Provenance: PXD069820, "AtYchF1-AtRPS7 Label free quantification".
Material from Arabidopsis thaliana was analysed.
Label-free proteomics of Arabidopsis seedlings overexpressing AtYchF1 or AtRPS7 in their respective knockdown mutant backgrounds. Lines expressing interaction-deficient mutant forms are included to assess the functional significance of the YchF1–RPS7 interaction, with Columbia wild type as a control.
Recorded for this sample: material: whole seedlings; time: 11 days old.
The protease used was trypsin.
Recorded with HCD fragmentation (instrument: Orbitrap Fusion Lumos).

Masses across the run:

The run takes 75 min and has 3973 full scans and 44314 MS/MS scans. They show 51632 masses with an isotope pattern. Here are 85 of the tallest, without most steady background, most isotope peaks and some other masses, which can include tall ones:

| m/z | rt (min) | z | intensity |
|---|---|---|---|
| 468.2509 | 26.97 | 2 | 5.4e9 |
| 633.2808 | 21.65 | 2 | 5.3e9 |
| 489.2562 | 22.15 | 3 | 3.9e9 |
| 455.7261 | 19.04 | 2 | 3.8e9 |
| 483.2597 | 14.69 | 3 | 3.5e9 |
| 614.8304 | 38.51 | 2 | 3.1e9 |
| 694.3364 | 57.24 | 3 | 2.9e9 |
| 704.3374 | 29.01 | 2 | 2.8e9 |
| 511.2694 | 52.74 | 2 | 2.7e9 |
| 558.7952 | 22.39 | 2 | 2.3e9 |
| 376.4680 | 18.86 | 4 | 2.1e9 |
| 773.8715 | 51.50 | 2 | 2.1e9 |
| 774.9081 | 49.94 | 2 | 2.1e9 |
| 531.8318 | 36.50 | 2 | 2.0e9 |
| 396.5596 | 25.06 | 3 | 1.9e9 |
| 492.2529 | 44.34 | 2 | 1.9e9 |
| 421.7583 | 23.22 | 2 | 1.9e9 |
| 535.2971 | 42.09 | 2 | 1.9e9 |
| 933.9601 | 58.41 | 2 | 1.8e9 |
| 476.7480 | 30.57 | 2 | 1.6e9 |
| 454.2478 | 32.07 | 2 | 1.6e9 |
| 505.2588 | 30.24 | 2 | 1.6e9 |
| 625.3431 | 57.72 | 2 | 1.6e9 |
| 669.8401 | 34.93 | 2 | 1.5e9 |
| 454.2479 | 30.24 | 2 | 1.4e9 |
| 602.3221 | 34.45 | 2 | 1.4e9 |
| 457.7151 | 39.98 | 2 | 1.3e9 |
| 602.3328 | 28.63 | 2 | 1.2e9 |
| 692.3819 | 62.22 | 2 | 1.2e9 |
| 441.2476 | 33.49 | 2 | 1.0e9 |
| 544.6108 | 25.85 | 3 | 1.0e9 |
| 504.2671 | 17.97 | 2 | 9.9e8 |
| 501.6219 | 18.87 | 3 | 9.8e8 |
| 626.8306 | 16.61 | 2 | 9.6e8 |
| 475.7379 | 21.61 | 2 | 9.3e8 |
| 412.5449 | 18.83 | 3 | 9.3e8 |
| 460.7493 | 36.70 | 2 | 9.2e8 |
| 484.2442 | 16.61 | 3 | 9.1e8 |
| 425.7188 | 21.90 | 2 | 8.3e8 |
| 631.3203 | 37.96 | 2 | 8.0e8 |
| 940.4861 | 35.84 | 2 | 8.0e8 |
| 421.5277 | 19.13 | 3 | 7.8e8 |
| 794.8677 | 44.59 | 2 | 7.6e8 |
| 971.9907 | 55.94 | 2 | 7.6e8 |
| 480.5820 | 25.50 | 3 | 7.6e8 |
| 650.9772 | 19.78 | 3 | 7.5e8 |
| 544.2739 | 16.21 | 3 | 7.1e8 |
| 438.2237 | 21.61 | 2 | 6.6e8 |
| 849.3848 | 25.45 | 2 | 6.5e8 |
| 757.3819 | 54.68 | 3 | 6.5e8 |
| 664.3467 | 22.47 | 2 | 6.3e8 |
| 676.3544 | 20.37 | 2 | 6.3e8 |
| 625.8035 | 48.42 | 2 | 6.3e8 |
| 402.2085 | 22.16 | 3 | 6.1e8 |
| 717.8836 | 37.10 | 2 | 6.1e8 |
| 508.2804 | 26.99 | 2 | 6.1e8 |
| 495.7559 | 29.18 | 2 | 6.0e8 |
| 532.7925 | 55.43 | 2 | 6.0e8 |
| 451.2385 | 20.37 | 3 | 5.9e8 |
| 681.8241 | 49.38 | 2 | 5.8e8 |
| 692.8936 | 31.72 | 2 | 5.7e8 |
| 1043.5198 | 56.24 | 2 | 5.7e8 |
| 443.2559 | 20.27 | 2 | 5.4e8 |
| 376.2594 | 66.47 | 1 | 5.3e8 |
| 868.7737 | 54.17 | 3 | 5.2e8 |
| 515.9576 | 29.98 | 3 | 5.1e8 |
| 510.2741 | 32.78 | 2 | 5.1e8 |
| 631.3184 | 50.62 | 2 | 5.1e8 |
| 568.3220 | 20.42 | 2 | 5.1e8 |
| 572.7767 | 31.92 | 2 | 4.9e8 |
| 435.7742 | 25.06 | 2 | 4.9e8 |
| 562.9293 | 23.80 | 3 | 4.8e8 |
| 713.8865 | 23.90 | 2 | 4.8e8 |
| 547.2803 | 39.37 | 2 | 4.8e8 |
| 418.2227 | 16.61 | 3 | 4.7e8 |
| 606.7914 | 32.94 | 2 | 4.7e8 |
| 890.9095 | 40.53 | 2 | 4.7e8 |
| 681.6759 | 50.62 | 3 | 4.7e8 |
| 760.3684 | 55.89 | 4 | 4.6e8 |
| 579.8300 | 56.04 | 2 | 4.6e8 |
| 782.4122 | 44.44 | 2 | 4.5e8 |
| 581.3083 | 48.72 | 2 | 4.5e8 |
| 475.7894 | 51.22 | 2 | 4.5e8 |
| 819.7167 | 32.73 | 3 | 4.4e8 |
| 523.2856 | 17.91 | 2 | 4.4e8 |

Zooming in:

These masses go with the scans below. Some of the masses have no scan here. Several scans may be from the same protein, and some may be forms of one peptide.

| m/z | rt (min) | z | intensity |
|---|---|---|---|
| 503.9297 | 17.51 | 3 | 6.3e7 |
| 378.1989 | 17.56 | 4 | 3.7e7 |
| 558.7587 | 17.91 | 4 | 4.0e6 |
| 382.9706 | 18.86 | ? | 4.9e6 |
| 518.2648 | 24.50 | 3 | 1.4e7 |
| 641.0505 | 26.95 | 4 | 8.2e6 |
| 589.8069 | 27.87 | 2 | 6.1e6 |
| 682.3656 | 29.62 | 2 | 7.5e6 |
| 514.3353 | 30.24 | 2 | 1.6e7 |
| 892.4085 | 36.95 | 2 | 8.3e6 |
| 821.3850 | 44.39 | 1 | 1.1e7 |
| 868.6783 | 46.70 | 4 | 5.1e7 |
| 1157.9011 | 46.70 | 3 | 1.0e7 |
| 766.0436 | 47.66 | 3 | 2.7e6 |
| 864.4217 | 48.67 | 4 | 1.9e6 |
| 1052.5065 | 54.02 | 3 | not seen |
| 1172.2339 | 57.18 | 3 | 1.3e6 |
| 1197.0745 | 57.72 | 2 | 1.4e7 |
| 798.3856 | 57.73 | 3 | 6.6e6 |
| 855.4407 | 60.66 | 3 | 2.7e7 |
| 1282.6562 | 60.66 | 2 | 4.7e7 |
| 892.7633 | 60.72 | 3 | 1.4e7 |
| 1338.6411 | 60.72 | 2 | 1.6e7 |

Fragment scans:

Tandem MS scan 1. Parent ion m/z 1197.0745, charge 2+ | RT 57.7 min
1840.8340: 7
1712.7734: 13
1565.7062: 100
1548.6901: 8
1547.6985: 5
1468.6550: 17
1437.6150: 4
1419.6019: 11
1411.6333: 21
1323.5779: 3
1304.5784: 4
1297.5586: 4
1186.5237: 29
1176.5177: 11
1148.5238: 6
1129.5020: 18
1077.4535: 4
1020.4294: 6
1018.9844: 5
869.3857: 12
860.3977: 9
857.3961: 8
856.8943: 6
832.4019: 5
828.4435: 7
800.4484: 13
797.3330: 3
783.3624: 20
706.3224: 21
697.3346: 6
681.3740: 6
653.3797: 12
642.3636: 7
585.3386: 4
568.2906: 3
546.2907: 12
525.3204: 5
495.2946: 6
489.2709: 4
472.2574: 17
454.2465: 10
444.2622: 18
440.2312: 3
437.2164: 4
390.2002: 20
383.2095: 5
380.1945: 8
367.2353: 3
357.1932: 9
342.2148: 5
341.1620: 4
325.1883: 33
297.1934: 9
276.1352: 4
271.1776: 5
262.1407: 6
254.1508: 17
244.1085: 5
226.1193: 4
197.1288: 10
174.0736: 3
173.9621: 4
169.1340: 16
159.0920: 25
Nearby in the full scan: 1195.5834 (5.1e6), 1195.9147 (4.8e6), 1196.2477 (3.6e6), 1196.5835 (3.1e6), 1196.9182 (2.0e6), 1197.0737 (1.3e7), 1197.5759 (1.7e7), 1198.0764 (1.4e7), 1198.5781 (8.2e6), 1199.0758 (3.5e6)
Labelled peaks: y2 +DK at 262.1407; y4 +GA at 390.2002; y5 +V at 489.2709; y6 +G at 546.2907; y7 +C(+57.02) at 706.3224; y8 +Y at 869.3857; y10 +PY at 1129.5020; y11 +G at 1186.5237; y13 +PQ at 1411.6333; y14 +G at 1468.6550; y15 +P at 1565.7062; y15^2 at 783.3624; y16 +F at 1712.7734; y16^2 at 856.8943; y18 +GA at 1840.8340; y20^2 +PV at 1018.9844; b3 +LGW at 357.1932; b4 +P at 454.2465; b7 +VGA at 681.3740; b8 +F at 828.4435; y12-17 at 1297.5586; y15-18 at 1547.6985; y15-17 at 1548.6901; a7 at 653.3797; a8 at 800.4484; int PV-28 at 169.1340; int PV at 197.1288; int PQ at 226.1193; int GW at 244.1085; int PVG at 254.1508; int GAF at 276.1352; int PVGA at 325.1883; int GWP at 341.1620; int PGPQ at 380.1945; int WPV at 383.2095; int PGPQG at 437.2164; int GWPV at 440.2312; int PVGAF at 472.2574; Imm-W at 159.0920; y16^2+i at 857.3961
Potential peptides:
1) LGWPVGAFPGPQGPYYC(+57.02)GVGADK - 0.99

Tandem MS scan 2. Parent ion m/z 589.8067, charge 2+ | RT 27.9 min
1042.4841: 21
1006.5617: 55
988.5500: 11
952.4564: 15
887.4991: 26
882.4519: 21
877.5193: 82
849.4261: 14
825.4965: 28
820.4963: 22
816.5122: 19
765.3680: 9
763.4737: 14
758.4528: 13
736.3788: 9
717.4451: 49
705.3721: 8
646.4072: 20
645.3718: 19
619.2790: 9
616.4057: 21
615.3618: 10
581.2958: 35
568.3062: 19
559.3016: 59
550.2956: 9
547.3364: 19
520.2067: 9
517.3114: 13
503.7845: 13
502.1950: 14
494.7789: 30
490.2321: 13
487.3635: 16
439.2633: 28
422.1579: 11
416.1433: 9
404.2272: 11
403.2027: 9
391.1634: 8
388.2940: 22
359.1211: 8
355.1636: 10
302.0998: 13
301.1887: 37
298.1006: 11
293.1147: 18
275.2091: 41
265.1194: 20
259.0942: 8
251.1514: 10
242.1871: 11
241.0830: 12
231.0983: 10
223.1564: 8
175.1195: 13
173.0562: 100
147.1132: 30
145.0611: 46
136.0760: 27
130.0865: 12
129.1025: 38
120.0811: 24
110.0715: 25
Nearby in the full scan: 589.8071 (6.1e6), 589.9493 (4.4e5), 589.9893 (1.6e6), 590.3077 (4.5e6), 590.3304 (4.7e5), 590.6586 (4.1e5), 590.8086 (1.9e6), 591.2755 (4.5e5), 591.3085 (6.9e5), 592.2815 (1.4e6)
Labelled peaks: y1 +K at 147.1132; y2 +K at 275.2091; y3 +I at 388.2940; y4 +V at 487.3635; y5 +E at 616.4057; y6 +F at 763.4737; y7 +G at 820.4963; y8 +G at 877.5193; y8^2 at 439.2633; y9 +E at 1006.5617; y9^2 at 503.7845; b1 +(+43.01)-E at 173.0562; b2 +E at 302.0998; b3 +G at 359.1211; b4 +G at 416.1433; y1-18 at 129.1025; y1-17 at 130.0865; y9-18 at 988.5500; y9-18^2 at 494.7789; a1 at 145.0611; prec-17^2 at 581.2958; int IK at 242.1871; int EGGF at 391.1634; Imm-F at 120.0811
Potential peptides:
1) (+43.01)-EEGGFEVIKK - 0.90

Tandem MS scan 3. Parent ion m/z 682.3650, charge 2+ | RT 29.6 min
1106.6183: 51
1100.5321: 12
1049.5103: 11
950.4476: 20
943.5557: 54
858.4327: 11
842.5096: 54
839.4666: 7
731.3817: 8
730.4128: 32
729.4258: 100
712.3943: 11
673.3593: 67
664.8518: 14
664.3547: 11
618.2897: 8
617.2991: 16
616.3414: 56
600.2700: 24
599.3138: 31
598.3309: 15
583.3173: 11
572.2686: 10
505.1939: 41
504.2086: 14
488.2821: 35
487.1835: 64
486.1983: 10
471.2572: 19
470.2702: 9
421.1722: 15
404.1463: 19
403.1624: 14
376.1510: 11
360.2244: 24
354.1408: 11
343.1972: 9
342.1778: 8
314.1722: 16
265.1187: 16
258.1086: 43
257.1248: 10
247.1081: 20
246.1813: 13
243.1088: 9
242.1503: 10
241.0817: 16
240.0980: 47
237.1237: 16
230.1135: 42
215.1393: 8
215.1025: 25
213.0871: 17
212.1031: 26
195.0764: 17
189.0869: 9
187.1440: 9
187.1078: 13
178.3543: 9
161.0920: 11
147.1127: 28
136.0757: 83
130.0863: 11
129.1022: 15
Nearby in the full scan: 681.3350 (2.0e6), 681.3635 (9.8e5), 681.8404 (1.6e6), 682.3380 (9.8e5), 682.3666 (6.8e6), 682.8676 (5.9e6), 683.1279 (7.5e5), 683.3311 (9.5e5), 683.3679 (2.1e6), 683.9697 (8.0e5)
Labelled peaks: y1 +K at 147.1127; y2 +V at 246.1813; y3 +N at 360.2244; y4 +Q at 488.2821; y5 +Q at 616.3414; y6 +L at 729.4258; y7 +L at 842.5096; y8 +T at 943.5557; y9 +Y at 1106.6183; b2 +QE at 258.1086; b3 +Y at 421.1722; y1-18 at 129.1022; y1-17 at 130.0863; y3-17 at 343.1972; y4-18 at 470.2702; y4-17 at 471.2572; y5-17 at 599.3138; y6-17 at 712.3943; b2-18 at 240.0980; b2-17 at 241.0817; b3-18 at 403.1624; b3-17 at 404.1463; b4-18 at 504.2086; b4-17 at 505.1939; b5-18 at 617.2991; b7-18 at 858.4327; b9-18 at 1100.5321; a2 at 230.1135; prec-18^2 at 673.3593; int TL-28 at 187.1440; int TL at 215.1393; int YT-28 at 237.1237; int LQ at 242.1503; int QN at 243.1088; int YT-18 at 247.1081; int QQ at 257.1248; int YT at 265.1187; int QNV at 342.1778; Imm-Y at 136.0757
Potential peptides:
1) QEYTLLQQNVK - 0.99

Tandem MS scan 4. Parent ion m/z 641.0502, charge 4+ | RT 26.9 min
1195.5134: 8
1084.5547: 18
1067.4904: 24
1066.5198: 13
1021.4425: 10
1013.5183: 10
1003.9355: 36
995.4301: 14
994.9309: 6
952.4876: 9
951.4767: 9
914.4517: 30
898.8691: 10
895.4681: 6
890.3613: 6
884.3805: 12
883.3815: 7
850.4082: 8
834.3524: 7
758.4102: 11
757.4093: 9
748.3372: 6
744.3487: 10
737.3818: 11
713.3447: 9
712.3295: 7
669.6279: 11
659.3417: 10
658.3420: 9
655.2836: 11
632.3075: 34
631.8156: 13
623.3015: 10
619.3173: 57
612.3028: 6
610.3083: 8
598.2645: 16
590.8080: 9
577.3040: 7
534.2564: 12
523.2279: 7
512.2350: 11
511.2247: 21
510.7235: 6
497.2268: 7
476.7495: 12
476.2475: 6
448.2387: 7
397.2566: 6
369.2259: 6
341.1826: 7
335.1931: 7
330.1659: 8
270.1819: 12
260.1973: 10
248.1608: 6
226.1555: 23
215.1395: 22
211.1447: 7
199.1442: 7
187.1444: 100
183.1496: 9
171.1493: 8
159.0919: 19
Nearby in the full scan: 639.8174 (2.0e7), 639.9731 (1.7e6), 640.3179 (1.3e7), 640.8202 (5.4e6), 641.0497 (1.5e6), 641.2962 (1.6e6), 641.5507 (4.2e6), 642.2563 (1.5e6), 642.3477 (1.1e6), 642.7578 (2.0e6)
Labelled peaks: y2 +TK at 248.1608; y3 +S at 335.1931; y5 +NY at 612.3028; y6 +T at 713.3447; y7 +H at 850.4082; y11 at 1195.5134; y11^2 at 598.2645; y12^2 +N at 655.2836; y15^2 +GDW at 834.3524; y16^2 +E at 898.8691; y18^2 +PI at 1003.9355; y18^3 at 669.6279; y19^3 +K at 712.3295; b2 +TL at 215.1395; b3 +D at 330.1659; y3-18^2 at 159.0919; y16-17^2 at 890.3613; y18-18^2 at 994.9309; y18-17^2 at 995.4301; a2 at 187.1444; int DPK at 341.1826; int PIEGD at 512.2350
Potential peptides:
1) TLDPKPIEGDWNGAGC(+57.02)HTNYSTK - 0.99

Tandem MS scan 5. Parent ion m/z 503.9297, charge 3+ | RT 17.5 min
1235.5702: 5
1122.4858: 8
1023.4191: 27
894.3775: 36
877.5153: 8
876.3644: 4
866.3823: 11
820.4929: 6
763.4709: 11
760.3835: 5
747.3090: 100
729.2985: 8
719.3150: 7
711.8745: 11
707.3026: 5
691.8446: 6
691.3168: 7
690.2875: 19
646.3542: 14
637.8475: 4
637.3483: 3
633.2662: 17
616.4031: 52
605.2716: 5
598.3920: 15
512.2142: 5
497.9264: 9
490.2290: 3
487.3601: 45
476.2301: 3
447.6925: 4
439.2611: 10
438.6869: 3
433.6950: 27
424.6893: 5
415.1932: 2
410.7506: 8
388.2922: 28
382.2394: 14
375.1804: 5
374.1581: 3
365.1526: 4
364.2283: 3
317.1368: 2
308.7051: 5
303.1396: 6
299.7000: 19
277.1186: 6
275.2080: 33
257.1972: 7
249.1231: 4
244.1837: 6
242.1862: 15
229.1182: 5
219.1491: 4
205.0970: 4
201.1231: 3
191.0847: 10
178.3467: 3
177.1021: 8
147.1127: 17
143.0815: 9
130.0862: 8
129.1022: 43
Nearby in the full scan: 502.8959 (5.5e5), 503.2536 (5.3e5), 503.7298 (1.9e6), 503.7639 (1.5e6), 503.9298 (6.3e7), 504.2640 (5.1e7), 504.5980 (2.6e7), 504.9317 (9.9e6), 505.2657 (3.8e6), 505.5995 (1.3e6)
Against scan 2, the neutral mass is about 331.17 Da heavier. The peaks in common include that scan's y2, y3, y4, y5, y6, y7, y8 and y8^2. Moved by the same mass: scan 2's b2 to 633.2662 (b5 here), b3 to 690.2875 (b6 here), b4 to 747.3090 (b7 here).
Labelled peaks: y1 +K at 147.1127; y2 +K at 275.2080; y3 +I at 388.2922; y4 +V at 487.3601; y4^2 at 244.1837; y5 +E at 616.4031; y5^2 at 308.7051; y6 +F at 763.4709; y6^2 at 382.2394; y7 +G at 820.4929; y7^2 at 410.7506; y8 +G at 877.5153; y8^2 at 439.2611; y11^2 +REE at 646.3542; y12^2 +M at 711.8745; b3 +SMR at 375.1804; b5 +EE at 633.2662; b5^2 at 317.1368; b6 +G at 690.2875; b7 +G at 747.3090; b7^2 at 374.1581; b8 +F at 894.3775; b8^2 at 447.6925; b9 +E at 1023.4191; b9^2 at 512.2142; b10 +V at 1122.4858; b11 +I at 1235.5702; y1-18 at 129.1022; y1-17 at 130.0862; y2-18 at 257.1972; y5-18 at 598.3920; y5-18^2 at 299.7000; y11-18^2 at 637.3483; b7-18 at 729.2985; b7-18^2 at 365.1526; b8-18 at 876.3644; b8-18^2 at 438.6869; a2 at 191.0847; a5 at 605.2716; a7 at 719.3150; a8 at 866.3823; prec-18^3 at 497.9264; int GF-28 at 177.1021; int EV-28 at 201.1231; int GF at 205.0970; int EV at 229.1182; int IK at 242.1862; int FE-28 at 249.1231; int FE at 277.1186; int REE at 415.1932; y11-18^2+i at 637.8475
Potential peptides:
1) SMREEGGFEVIKK - 0.99

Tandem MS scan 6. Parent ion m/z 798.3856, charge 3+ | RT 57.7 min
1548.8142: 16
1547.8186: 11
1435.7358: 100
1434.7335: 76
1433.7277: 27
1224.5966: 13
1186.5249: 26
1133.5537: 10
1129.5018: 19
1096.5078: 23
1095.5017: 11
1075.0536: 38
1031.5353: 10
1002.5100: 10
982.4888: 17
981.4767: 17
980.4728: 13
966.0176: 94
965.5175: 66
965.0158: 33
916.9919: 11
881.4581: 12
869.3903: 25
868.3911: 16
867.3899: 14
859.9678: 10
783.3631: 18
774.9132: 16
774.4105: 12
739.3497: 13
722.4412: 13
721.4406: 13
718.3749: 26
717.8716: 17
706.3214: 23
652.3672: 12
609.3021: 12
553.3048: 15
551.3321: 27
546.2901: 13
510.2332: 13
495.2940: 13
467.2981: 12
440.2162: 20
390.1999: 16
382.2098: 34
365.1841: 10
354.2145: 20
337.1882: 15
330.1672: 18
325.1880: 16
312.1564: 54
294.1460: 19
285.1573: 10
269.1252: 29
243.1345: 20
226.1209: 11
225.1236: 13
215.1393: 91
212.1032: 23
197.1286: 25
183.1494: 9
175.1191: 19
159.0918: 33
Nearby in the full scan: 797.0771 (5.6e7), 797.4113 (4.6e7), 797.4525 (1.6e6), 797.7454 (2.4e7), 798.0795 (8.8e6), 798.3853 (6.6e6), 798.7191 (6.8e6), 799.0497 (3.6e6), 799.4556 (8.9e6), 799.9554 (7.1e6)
Same neutral mass as scan 1, in a different charge state and at about the same time. Recurring here: that scan's y4, y6, y7, y8, y10, y11 and y15^2.
Labelled peaks: y4 at 390.1999; y6 +GV at 546.2901; y7 +C(+57.02) at 706.3214; y8 +Y at 869.3903; y10 +PY at 1129.5018; y11 +G at 1186.5249; y15^2 at 783.3631; Imm-W at 159.0918
Potential peptides:
1) LGWPVGAFPGPQGPYYC(+57.02)GVGADK - 0.90

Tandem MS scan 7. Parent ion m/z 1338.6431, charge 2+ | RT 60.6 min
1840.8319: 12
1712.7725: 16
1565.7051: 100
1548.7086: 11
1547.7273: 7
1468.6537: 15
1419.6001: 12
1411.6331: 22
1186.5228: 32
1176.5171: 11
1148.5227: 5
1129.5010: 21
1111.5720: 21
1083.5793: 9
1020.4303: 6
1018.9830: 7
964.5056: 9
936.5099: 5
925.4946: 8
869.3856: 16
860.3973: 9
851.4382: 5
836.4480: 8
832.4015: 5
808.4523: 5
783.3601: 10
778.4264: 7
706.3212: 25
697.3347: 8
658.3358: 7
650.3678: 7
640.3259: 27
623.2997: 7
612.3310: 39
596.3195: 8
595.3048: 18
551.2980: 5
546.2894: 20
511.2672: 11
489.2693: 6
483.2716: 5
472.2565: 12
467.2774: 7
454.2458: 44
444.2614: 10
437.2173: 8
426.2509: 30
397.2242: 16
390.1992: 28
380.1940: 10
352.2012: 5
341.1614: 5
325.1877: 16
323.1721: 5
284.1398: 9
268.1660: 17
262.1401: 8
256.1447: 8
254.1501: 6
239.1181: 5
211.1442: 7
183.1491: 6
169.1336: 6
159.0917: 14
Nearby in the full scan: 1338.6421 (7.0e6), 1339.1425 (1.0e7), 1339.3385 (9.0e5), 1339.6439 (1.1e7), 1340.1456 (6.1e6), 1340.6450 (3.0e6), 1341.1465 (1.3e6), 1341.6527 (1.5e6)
Relative to scan 6, the neutral mass is about 283.14 Da heavier. Recurring here: scan 6's y4, y6, y7, y8, y10, y11 and y15^2.
Labelled peaks: y2 +DK at 262.1401; y4 +GA at 390.1992; y5 +V at 489.2693; y6 +G at 546.2894; y7 +C(+57.02) at 706.3212; y8 +Y at 869.3856; y10 +PY at 1129.5010; y11 +G at 1186.5228; y13 +PQ at 1411.6331; y14 +G at 1468.6537; y15 +P at 1565.7051; y15^2 at 783.3601; y16 +F at 1712.7725; y18 +GA at 1840.8319; y20^2 +PV at 1018.9830; b2 +WP at 284.1398; b3 +L at 397.2242; b4 +G at 454.2458; b5 +W at 640.3259; b7 +PV at 836.4480; b9 +GA at 964.5056; b10 +F at 1111.5720; a2 at 256.1447; a4 at 426.2509; a5 at 612.3310; a7 at 808.4523; a9 at 936.5099; a10 at 1083.5793; int PL-28 at 183.1491; int PL at 211.1442; int PVG at 254.1501; int PLG at 268.1660; int PVGA at 325.1877; int GWP at 341.1614; int PGPQ at 380.1940; int PGPQG at 437.2173; int PVGAF at 472.2565; int PLGWP at 551.2980; int PLGWPV at 650.3678; Imm-W at 159.0917
Potential peptides:
1) WPLGWPVGAFPGPQGPYYC(+57.02)GVGADK - 0.99

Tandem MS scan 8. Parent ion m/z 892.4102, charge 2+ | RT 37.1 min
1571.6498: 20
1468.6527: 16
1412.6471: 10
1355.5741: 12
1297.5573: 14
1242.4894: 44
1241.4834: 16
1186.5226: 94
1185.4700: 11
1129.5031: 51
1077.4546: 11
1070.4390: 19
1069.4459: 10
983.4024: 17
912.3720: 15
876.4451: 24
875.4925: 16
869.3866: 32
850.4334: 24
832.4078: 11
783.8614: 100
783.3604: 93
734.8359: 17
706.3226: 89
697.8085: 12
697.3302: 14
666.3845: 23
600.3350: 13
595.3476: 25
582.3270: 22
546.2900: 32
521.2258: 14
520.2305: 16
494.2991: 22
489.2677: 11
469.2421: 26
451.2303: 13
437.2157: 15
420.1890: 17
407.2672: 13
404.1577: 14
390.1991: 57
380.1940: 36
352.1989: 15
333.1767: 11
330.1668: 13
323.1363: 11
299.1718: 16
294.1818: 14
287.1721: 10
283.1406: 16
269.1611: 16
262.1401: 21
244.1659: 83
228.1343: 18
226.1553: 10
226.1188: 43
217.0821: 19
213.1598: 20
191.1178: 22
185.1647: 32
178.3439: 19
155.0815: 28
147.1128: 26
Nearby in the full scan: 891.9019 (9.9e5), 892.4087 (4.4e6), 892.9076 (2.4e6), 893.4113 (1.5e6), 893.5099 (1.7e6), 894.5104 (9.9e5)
Compared with scan 1, the neutral mass is about 609.33 Da lighter. Shared peaks include that scan's y5, y6, y7, y8, y10, y11, y14 and y15^2.
Labelled peaks: y1 +K at 147.1128; y2 +D at 262.1401; y3 +A at 333.1767; y4 +G at 390.1991; y5 +V at 489.2677; y6 +G at 546.2900; y7 +C(+57.02) at 706.3226; y8 +Y at 869.3866; y10 +PY at 1129.5031; y11 +G at 1186.5226; y14 +GPQ at 1468.6527; y14^2 at 734.8359; y15^2 +P at 783.3604; y12-17 at 1297.5573; y13-17^2 at 697.8085; a2 at 191.1178; int VGA at 228.1343; int GPQ at 283.1406; int PGPQ at 380.1940; int PGPQG at 437.2157; y15^2+i at 783.8614
Potential peptides:
1) AFPGPQGPYYC(+57.02)GVGADK - 0.99

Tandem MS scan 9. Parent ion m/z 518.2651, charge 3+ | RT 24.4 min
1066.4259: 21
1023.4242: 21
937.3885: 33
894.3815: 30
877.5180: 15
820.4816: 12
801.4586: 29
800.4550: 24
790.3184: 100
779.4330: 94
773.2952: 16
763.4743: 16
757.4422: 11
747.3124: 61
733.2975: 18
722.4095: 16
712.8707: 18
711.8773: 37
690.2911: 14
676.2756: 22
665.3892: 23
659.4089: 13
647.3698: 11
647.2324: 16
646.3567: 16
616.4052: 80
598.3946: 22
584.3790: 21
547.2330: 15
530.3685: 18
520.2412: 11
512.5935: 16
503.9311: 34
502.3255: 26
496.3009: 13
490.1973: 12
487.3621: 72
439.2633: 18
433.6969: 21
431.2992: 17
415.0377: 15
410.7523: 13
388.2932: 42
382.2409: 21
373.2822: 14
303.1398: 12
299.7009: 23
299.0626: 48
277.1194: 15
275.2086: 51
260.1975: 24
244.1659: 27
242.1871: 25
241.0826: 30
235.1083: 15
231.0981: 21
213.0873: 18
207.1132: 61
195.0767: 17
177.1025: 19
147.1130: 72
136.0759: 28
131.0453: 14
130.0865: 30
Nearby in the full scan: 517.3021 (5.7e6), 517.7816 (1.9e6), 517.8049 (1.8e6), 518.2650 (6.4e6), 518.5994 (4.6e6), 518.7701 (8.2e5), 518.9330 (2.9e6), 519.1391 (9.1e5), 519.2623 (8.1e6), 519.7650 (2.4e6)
Relative to scan 5, the neutral mass is about 43.01 Da heavier. Shared peaks include that scan's y5, y6, y6^2, y7^2, y8, y8^2, y11^2 and y12^2. Moved by the same mass: scan 5's b5 to 676.2756, b6 to 733.2975, b7 to 790.3184, b8 to 937.3885, b9 to 1066.4259.
Labelled peaks: y1 +K at 147.1130; y2 +K at 275.2086; y3 +I at 388.2932; y4 +V at 487.3621; y5 +E at 616.4052; y6 +F at 763.4743; y6^2 at 382.2409; y7^2 +G at 410.7523; y8 +G at 877.5180; y8^2 at 439.2633; y11^2 +REE at 646.3567; y12^2 +M at 711.8773; b1 +(+43.01)-S at 131.0453; b4 +MRE at 547.2330; b5 +E at 676.2756; b6 +G at 733.2975; b7 +G at 790.3184; b8 +F at 937.3885; b9 +E at 1066.4259; y1-17 at 130.0865; y5-18 at 598.3946; y5-18^2 at 299.7009; b7-17 at 773.2952; prec-17^3 at 512.5935; int IK at 242.1871; int FE at 277.1194
Potential peptides:
1) (+43.01)-SMREEGGFEVIKK - 0.90

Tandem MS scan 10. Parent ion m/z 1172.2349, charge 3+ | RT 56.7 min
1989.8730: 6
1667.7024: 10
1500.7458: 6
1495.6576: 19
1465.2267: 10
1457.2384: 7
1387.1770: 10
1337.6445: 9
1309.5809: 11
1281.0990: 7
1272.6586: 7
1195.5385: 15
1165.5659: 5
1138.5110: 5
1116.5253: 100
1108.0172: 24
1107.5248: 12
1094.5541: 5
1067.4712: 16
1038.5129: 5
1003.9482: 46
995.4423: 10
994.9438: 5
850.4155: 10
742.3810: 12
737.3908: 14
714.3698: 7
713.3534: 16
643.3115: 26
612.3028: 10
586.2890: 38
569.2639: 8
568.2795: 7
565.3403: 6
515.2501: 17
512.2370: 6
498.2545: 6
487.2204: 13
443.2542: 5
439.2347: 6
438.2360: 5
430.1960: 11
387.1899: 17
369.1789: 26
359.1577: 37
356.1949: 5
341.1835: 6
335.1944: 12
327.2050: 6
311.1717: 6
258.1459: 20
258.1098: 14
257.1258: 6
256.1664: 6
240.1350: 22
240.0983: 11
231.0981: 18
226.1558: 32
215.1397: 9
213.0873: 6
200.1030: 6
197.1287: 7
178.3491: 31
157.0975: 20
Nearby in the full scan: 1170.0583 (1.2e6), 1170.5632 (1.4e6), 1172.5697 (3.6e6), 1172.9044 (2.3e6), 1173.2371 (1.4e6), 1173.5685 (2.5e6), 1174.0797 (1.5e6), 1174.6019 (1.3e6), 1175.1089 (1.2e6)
Against scan 4, the neutral mass is about 953.51 Da heavier. Recurring here: scan 4's y3, y5, y6, y7, y11 and y18^2.
Labelled peaks: y3 +STK at 335.1944; y4 +Y at 498.2545; y5 +N at 612.3028; y6 +T at 713.3534; y7 +H at 850.4155; y9 +GC(+57.02) at 1067.4712; y10 +A at 1138.5110; y11 +G at 1195.5385; y12 +N at 1309.5809; y13 +W at 1495.6576; y15 +GD at 1667.7024; y18^2 +PIE at 1003.9482; y20^2 +PK at 1116.5253; y23^2 +TLD at 1281.0990; y24^2 +L at 1337.6445; y25^2 +V at 1387.1770; y27^2 +GV at 1465.2267; y28^2 +A at 1500.7458; b1 +(+43.01)-I at 157.0975; b2 +T at 258.1459; b3 +E at 387.1899; b4 +Q at 515.2501; b5 +A at 586.2890; b6 +G at 643.3115; b7 +V at 742.3810; y18-17 at 1989.8730; y18-18^2 at 994.9438; y18-17^2 at 995.4423; y20-18^2 at 1107.5248; y20-17^2 at 1108.0172; b2-18 at 240.1350; b3-18 at 369.1789; b5-18 at 568.2795; b5-17 at 569.2639; int LT-18 at 197.1287; int QA at 200.1030; int DP at 213.0873; int LT at 215.1397; int PK at 226.1558; int TE at 231.0981; int EQ-18 at 240.0983; int GVV at 256.1664; int QAG at 257.1258; int EQ at 258.1098; int AGVV at 327.2050; int DPK at 341.1835; int QAGV at 356.1949; int TEQ at 359.1577; int TEQA at 430.1960; int DPKP at 438.2360; int LTLD at 443.2542; int PIEGD at 512.2370; int PKPIE at 565.3403
Potential peptides:
1) (+43.01)-ITEQAGVVLTLDPKPIEGDWNGAGC(+57.02)HTNYSTK - 0.90

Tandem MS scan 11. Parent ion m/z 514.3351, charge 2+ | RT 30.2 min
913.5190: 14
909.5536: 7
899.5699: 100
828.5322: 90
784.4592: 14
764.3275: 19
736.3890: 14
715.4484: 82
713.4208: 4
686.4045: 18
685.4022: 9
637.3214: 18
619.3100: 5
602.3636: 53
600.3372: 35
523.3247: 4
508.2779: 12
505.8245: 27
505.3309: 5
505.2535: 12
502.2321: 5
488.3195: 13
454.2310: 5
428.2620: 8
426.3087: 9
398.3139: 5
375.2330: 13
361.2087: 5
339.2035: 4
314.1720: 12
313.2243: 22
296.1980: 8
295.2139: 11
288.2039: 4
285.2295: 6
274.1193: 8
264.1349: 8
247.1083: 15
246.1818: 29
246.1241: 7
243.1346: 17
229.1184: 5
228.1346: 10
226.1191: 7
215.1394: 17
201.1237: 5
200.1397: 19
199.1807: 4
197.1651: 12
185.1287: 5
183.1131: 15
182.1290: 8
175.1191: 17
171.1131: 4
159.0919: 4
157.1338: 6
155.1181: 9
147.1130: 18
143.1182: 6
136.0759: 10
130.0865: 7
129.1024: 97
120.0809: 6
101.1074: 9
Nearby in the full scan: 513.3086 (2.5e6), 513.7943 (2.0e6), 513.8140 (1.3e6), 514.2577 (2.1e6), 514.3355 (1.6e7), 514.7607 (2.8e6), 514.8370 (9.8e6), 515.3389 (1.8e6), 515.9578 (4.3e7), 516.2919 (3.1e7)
Labelled peaks: y1 +R at 175.1191; y2 +L at 288.2039; y3 +S at 375.2330; y4 +L at 488.3195; y5 +N at 602.3636; y6 +L at 715.4484; y7 +I at 828.5322; y8 +A at 899.5699; b2 +KA at 200.1397; b3 +I at 313.2243; b4 +L at 426.3087; b2-18 at 182.1290; b2-17 at 183.1131; b3-18 at 295.2139; b3-17 at 296.1980; b5-17 at 523.3247; a1 at 101.1074; a3 at 285.2295; a4 at 398.3139; prec-18^2 at 505.3309; prec-17^2 at 505.8245; int AI-28 at 157.1338; int AI at 185.1287; int LS at 201.1237; int LN at 228.1346
Potential peptides:
1) KAILNLSLR - 0.99
Likely co-fragmented peptide: IEAIPQIDK (2+, m/z 513.80): y1 at 147.1130; b2 at 243.1346; b3 at 314.1720; y5 at 600.3372; y6 at 713.4208; y7 at 784.4592

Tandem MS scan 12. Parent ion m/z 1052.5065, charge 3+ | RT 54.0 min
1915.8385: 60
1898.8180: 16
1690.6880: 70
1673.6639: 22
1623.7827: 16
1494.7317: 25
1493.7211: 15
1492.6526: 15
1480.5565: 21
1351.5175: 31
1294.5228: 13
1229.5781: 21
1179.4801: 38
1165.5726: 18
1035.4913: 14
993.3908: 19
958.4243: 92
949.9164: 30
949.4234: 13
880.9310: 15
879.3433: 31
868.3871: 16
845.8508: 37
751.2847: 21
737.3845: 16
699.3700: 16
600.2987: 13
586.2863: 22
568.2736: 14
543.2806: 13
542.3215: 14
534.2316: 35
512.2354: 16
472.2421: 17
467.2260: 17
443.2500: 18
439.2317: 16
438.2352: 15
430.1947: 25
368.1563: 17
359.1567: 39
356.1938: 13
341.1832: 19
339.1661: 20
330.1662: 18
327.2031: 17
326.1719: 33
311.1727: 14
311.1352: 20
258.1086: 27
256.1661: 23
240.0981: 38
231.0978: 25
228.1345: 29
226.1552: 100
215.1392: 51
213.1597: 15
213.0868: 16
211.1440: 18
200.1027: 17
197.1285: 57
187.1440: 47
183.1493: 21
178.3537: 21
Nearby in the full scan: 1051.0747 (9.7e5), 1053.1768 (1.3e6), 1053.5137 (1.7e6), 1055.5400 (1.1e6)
Labelled peaks: y4 at 534.2316; y6 +GC(+57.02) at 751.2847; y8 +GA at 879.3433; y9 +N at 993.3908; y10 +W at 1179.4801; y12 +GD at 1351.5175; y13 +E at 1480.5565; y15 +PI at 1690.6880; y15^2 at 845.8508; y17 +PK at 1915.8385; y17^2 at 958.4243; b2 +IT at 215.1392; b4 +EQ at 472.2421; b5 +A at 543.2806; b6 +G at 600.2987; b7 +V at 699.3700; y15-17 at 1673.6639; y17-17 at 1898.8180; y17-18^2 at 949.4234; y17-17^2 at 949.9164; b2-18 at 197.1285; b3-18 at 326.1719; a2 at 187.1440; int PI-28 at 183.1493; int QA at 200.1027; int PI at 211.1440; int DP at 213.0868; int VL at 213.1597; int PK at 226.1552; int AGV at 228.1345; int TE at 231.0978; int EQ-18 at 240.0981; int GVV at 256.1661; int EQ at 258.1086; int AGVV at 327.2031; int TLD at 330.1662; int DPK at 341.1832; int QAGV at 356.1938; int TEQ at 359.1567; int TEQA at 430.1947; int DPKP at 438.2352; int LTLD at 443.2500; int PIEGD at 512.2354
Potential peptides:
1) ITEQAGVVLTLDPKPIEGDWNGAGC(+57.02)HTNY - 0.99

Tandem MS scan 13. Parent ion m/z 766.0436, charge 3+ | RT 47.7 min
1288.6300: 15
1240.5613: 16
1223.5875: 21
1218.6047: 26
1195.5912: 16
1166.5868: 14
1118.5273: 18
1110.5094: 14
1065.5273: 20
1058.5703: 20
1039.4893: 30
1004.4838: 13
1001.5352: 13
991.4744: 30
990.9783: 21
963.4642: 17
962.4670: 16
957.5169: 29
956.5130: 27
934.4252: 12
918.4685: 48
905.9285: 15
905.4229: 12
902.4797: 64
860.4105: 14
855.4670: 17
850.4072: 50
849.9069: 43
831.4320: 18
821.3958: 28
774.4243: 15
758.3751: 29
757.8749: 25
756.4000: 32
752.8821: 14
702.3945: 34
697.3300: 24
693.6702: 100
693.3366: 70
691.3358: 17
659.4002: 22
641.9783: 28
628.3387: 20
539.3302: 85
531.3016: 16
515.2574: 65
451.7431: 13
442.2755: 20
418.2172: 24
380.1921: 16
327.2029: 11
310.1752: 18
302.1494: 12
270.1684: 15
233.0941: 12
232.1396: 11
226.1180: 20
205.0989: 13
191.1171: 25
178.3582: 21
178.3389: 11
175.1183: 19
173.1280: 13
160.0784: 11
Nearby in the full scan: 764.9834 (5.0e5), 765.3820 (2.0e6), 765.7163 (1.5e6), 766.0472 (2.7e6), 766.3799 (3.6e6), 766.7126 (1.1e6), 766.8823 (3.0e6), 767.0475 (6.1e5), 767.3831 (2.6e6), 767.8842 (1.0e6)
Compared with scan 8, the neutral mass is about 512.30 Da heavier. Moved by the same mass, divided by the ion's charge: scan 8's y1 to 659.4002 (y5 here), y6 to 1058.5703 (y10 here), y7 to 1218.6047 (y11 here), y14^2 to 990.9783 (y18^2 here), y15^2 to 1039.4893 (y19^2 here).
Labelled peaks: y1 +R at 175.1183; y2 +G at 232.1396; y3 +W at 418.2172; y4 +I at 531.3016; y5 +K at 659.4002; y6 +D at 774.4243; y8 +GA at 902.4797; y8^2 at 451.7431; y9 +V at 1001.5352; y10 +G at 1058.5703; y11 +C(+57.02) at 1218.6047; y12^2 +Y at 691.3358; y14^2 +PY at 821.3958; y15^2 +G at 849.9069; y17^2 +PQ at 962.4670; y18^2 +G at 990.9783; y19^2 +P at 1039.4893; y19^3 at 693.3366; y6-18 at 756.4000; y16-17^2 at 905.4229; a2 at 191.1171; int FPG at 302.1494; int PGPQ at 380.1921; y19^3+i at 693.6702; y15^2+i at 850.4072; y16-17^2+i at 905.9285; y18^2+i at 991.4744
Potential peptides:
1) AFPGPQGPYYC(+57.02)GVGADKIWGR - 0.90

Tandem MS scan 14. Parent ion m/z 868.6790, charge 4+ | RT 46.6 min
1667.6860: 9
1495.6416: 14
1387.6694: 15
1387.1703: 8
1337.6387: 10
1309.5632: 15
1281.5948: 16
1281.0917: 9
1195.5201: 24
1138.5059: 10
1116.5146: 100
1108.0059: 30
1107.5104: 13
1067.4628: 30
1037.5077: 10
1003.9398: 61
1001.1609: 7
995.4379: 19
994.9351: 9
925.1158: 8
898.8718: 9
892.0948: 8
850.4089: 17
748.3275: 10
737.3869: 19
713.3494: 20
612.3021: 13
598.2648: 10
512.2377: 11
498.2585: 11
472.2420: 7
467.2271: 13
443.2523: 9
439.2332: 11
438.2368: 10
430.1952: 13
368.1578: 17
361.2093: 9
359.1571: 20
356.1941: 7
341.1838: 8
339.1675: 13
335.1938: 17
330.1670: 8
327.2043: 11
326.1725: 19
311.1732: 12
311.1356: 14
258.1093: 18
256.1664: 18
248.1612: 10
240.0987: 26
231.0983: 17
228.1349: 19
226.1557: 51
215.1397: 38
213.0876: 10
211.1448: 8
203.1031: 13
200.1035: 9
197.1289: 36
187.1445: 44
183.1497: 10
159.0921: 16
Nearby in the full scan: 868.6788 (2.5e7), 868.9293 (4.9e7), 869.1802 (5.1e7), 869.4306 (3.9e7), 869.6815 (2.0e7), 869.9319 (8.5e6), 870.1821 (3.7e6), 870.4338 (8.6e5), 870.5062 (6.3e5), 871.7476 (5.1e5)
Compared with scan 10, the neutral mass is about 43.00 Da lighter. Shared peaks include that scan's y12, y13, y15, y18^2, y20^2, y23^2, y24^2 and y25^2. Moved by the same mass: that scan's b4 to 472.2420.
Labelled peaks: y2 +TK at 248.1612; y3 +S at 335.1938; y4 +Y at 498.2585; y5 +N at 612.3021; y6 +T at 713.3494; y7 +H at 850.4089; y9 +GC(+57.02) at 1067.4628; y10 +A at 1138.5059; y11 +G at 1195.5201; y11^2 at 598.2648; y12 +N at 1309.5632; y13 +W at 1495.6416; y13^2 at 748.3275; y15 +GD at 1667.6860; y16^2 +E at 898.8718; y18^2 +PI at 1003.9398; y20^2 +PK at 1116.5146; y23^2 +TLD at 1281.0917; y24^2 +L at 1337.6387; y24^3 at 892.0948; y25^2 +V at 1387.1703; y25^3 at 925.1158; b2 +IT at 215.1397; b4 +EQ at 472.2420; y18-18^2 at 994.9351; y20-18^2 at 1107.5104; y20-17^2 at 1108.0059; b2-18 at 197.1289; b3-18 at 326.1725; a2 at 187.1445; int PI-28 at 183.1497; int QA at 200.1035; int TE-28 at 203.1031; int PI at 211.1448; int DP at 213.0876; int PK at 226.1557; int AGV at 228.1349; int TE at 231.0983; int EQ-18 at 240.0987; int GVV at 256.1664; int EQ at 258.1093; int AGVV at 327.2043; int TLD at 330.1670; int DPK at 341.1838; int QAGV at 356.1941; int TEQ at 359.1571; int TEQA at 430.1952; int DPKP at 438.2368; int LTLD at 443.2523; int PIEGD at 512.2377; y18-18^2+i at 995.4379; y23^2+i at 1281.5948; y25^2+i at 1387.6694
Potential peptides:
1) ITEQAGVVLTLDPKPIEGDWNGAGC(+57.02)HTNYSTK - 0.99

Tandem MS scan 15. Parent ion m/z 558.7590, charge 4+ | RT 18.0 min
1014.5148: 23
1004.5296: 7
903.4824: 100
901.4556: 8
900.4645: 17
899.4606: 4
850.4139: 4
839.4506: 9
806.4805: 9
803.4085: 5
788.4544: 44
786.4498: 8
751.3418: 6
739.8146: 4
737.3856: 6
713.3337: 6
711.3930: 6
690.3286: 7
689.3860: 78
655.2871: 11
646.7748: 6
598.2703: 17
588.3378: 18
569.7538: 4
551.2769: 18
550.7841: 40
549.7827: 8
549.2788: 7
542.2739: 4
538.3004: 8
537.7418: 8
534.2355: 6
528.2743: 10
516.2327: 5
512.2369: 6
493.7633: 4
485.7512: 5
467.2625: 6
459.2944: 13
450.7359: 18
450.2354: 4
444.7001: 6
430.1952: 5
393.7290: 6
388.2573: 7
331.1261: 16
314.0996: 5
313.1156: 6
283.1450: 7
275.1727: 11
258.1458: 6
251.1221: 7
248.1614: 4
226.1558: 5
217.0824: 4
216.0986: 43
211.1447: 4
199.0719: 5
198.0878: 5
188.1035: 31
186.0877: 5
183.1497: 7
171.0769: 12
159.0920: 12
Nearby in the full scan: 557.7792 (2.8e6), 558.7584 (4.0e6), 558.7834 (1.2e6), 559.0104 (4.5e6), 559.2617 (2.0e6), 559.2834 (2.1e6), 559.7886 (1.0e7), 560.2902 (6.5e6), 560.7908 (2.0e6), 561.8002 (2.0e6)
Against scan 4, this peptide measures about 329.16 Da lighter. Recurring here: scan 4's y2, y7, y11^2 and y12^2.
Labelled peaks: y2 +TK at 248.1614; y7 at 850.4139; y9^2 +GC(+57.02) at 534.2355; y10^2 +A at 569.7538; y11^2 +G at 598.2703; y12^2 +N at 655.2871; b2 +PK at 226.1558; b7 at 737.3856; y12-17^2 at 646.7748; y13-17^2 at 739.8146; b14-18^2 at 751.3418; Imm-W at 159.0920
Potential peptides:
1) PKPIEGDWNGAGC(+57.02)HTNYSTK - 0.90

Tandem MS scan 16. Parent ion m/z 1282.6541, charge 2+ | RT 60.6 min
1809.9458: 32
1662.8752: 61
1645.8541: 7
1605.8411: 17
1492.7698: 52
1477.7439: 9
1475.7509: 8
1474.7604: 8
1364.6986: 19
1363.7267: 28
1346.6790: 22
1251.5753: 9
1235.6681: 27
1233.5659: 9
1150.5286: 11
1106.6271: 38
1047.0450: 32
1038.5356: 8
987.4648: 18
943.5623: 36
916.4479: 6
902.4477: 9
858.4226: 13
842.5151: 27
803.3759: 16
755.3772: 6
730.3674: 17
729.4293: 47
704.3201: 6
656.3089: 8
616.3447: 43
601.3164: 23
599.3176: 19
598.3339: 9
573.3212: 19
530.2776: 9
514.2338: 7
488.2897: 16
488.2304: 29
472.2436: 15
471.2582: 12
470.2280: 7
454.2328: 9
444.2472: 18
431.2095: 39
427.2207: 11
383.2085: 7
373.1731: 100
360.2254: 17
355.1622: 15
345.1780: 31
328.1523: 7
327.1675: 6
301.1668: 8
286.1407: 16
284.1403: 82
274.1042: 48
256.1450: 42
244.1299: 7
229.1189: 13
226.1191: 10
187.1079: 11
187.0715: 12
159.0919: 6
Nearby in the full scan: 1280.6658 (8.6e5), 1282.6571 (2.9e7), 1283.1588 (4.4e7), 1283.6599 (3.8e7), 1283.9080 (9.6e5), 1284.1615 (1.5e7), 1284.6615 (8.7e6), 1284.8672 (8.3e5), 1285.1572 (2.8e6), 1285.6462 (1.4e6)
Relative to scan 3, the neutral mass is about 1200.58 Da heavier. Shared peaks include that scan's y3, y4, y5, y6, y7, y8 and y9.
Labelled peaks: y3 +NVK at 360.2254; y4 +Q at 488.2897; y5 +Q at 616.3447; y6 +L at 729.4293; y7 +L at 842.5151; y8 +T at 943.5623; y9 +Y at 1106.6271; y10 +E at 1235.6681; y11 +Q at 1363.7267; y12 +E at 1492.7698; y14 +GI at 1662.8752; y15 +F at 1809.9458; y17^2 +PW at 1047.0450; b2 +VS at 187.1079; b3 +G at 244.1299; b4 +E at 373.1731; b5 +V at 472.2436; b7 +PW at 755.3772; b8 +F at 902.4477; y4-17 at 471.2582; y5-17 at 599.3176; y12-18 at 1474.7604; y12-17 at 1475.7509; y14-17 at 1645.8541; y17-17^2 at 1038.5356; b3-18 at 226.1191; b4-18 at 355.1622; b5-18 at 454.2328; a4 at 345.1780; a5 at 444.2472; int GE at 187.0715; int EV at 229.1189; int PW-28 at 256.1450; int SGE at 274.1042; int PW at 284.1403; int GEV at 286.1407; int VPW at 383.2085; int PWF at 431.2095; int PWFG at 488.2304; int VPWF at 530.2776; int PWFGI at 601.3164; Imm-W at 159.0919
Potential peptides:
1) VSGEVPWFGIEQEYTLLQQNVK - 0.99

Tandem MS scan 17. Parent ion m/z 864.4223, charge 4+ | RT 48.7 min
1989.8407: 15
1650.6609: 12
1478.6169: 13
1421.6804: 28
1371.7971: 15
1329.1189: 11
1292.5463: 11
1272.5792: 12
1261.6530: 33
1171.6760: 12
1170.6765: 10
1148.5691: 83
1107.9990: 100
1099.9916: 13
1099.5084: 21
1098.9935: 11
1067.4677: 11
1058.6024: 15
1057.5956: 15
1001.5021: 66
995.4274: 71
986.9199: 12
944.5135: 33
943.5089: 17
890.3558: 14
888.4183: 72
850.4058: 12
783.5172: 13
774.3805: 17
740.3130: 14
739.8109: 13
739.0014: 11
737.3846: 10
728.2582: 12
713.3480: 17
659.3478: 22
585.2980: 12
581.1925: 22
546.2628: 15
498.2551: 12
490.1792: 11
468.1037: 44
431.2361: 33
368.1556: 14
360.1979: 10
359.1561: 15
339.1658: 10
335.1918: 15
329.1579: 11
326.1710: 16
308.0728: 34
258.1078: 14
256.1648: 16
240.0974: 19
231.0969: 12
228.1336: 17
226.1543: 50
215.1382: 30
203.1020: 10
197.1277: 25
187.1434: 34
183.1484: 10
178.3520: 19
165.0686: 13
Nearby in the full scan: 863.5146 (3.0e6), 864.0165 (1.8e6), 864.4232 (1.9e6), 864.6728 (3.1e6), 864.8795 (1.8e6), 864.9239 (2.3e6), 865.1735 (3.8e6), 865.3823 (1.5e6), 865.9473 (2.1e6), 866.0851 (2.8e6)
Labelled peaks: y3 +STK at 335.1918; y4 +Y at 498.2551; y6 +TN at 713.3480; y7 +H at 850.4058; y9 +GC(+57.02) at 1067.4677; y13 at 1478.6169; y13^2 at 739.8109; y15 +GD at 1650.6609; y16^2 +E at 890.3558; y18 +PI at 1989.8407; y18^2 at 995.4274; y20^2 +PK at 1107.9990; y20^3 at 739.0014; y23^2 +TLD at 1272.5792; y24^2 +L at 1329.1189; b2 +IT at 215.1382; y18-17^2 at 986.9199; y20-18^2 at 1098.9935; b2-18 at 197.1277; b3-18 at 326.1710; a2 at 187.1434; int AGV at 228.1336; int GVV at 256.1648; int TEQ at 359.1561; y13^2+i at 740.3130
Potential peptides:
1) ITEQAGVVLTLDPKPIEGDWN(-17.03)GAGC(+57.02)HTNYSTK - 0.40

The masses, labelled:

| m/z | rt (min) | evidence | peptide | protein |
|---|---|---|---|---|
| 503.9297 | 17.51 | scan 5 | SMREEGGFEVIKK | GLN2 |
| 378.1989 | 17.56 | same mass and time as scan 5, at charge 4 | SMREEGGFEVIKK | GLN2 |
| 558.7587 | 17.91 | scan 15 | PKPIEGDWNGAGC(+57.02)HTNYSTK | GLN2 |
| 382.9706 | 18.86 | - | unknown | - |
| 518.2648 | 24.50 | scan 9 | (+43.01)-SMREEGGFEVIKK | GLN2 |
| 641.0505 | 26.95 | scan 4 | TLDPKPIEGDWNGAGC(+57.02)HTNYSTK | GLN2 |
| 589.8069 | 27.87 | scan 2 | (+43.01)-EEGGFEVIKK | GLN2 |
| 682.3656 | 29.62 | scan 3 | QEYTLLQQNVK | GLN2 |
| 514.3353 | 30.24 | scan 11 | KAILNLSLR | GLN2 |
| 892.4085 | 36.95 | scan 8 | AFPGPQGPYYC(+57.02)GVGADK | GLN2 |
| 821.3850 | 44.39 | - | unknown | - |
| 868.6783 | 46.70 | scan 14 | ITEQAGVVLTLDPKPIEGDWNGAGC(+57.02)HTNYSTK | GLN2 |
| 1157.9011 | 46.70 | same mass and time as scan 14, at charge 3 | ITEQAGVVLTLDPKPIEGDWNGAGC(+57.02)HTNYSTK | GLN2 |
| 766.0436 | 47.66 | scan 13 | AFPGPQGPYYC(+57.02)GVGADKIWGR | GLN2 |
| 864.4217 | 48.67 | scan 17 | ITEQAGVVLTLDPKPIEGDWN(-17.03)GAGC(+57.02)HTNYSTK (only a guess) | GLN2, if the peptide is right |
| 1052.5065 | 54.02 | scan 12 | ITEQAGVVLTLDPKPIEGDWNGAGC(+57.02)HTNY | GLN2 |
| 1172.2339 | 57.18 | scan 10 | (+43.01)-ITEQAGVVLTLDPKPIEGDWNGAGC(+57.02)HTNYSTK | GLN2 |
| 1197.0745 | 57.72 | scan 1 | LGWPVGAFPGPQGPYYC(+57.02)GVGADK | GLN2 |
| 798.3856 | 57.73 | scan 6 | LGWPVGAFPGPQGPYYC(+57.02)GVGADK | GLN2 |
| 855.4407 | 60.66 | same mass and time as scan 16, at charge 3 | VSGEVPWFGIEQEYTLLQQNVK | GLN2 |
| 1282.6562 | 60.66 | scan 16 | VSGEVPWFGIEQEYTLLQQNVK | GLN2 |
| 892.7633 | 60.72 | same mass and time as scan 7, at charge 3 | WPLGWPVGAFPGPQGPYYC(+57.02)GVGADK | GLN2 |
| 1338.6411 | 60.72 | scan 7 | WPLGWPVGAFPGPQGPYYC(+57.02)GVGADK | GLN2 |

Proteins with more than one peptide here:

- Scans 1, 2, 3, 4, 5, 6, 7, 8, 9, 10, 11, 12, 13, 14, 15 and 16: 13 peptides of Glutamine synthetase, chloroplastic/mitochondrial (GLN2, Q43127). These scans cover residues 177-227 and 282-334 of its 430 residues. Scan 17 may belong here too.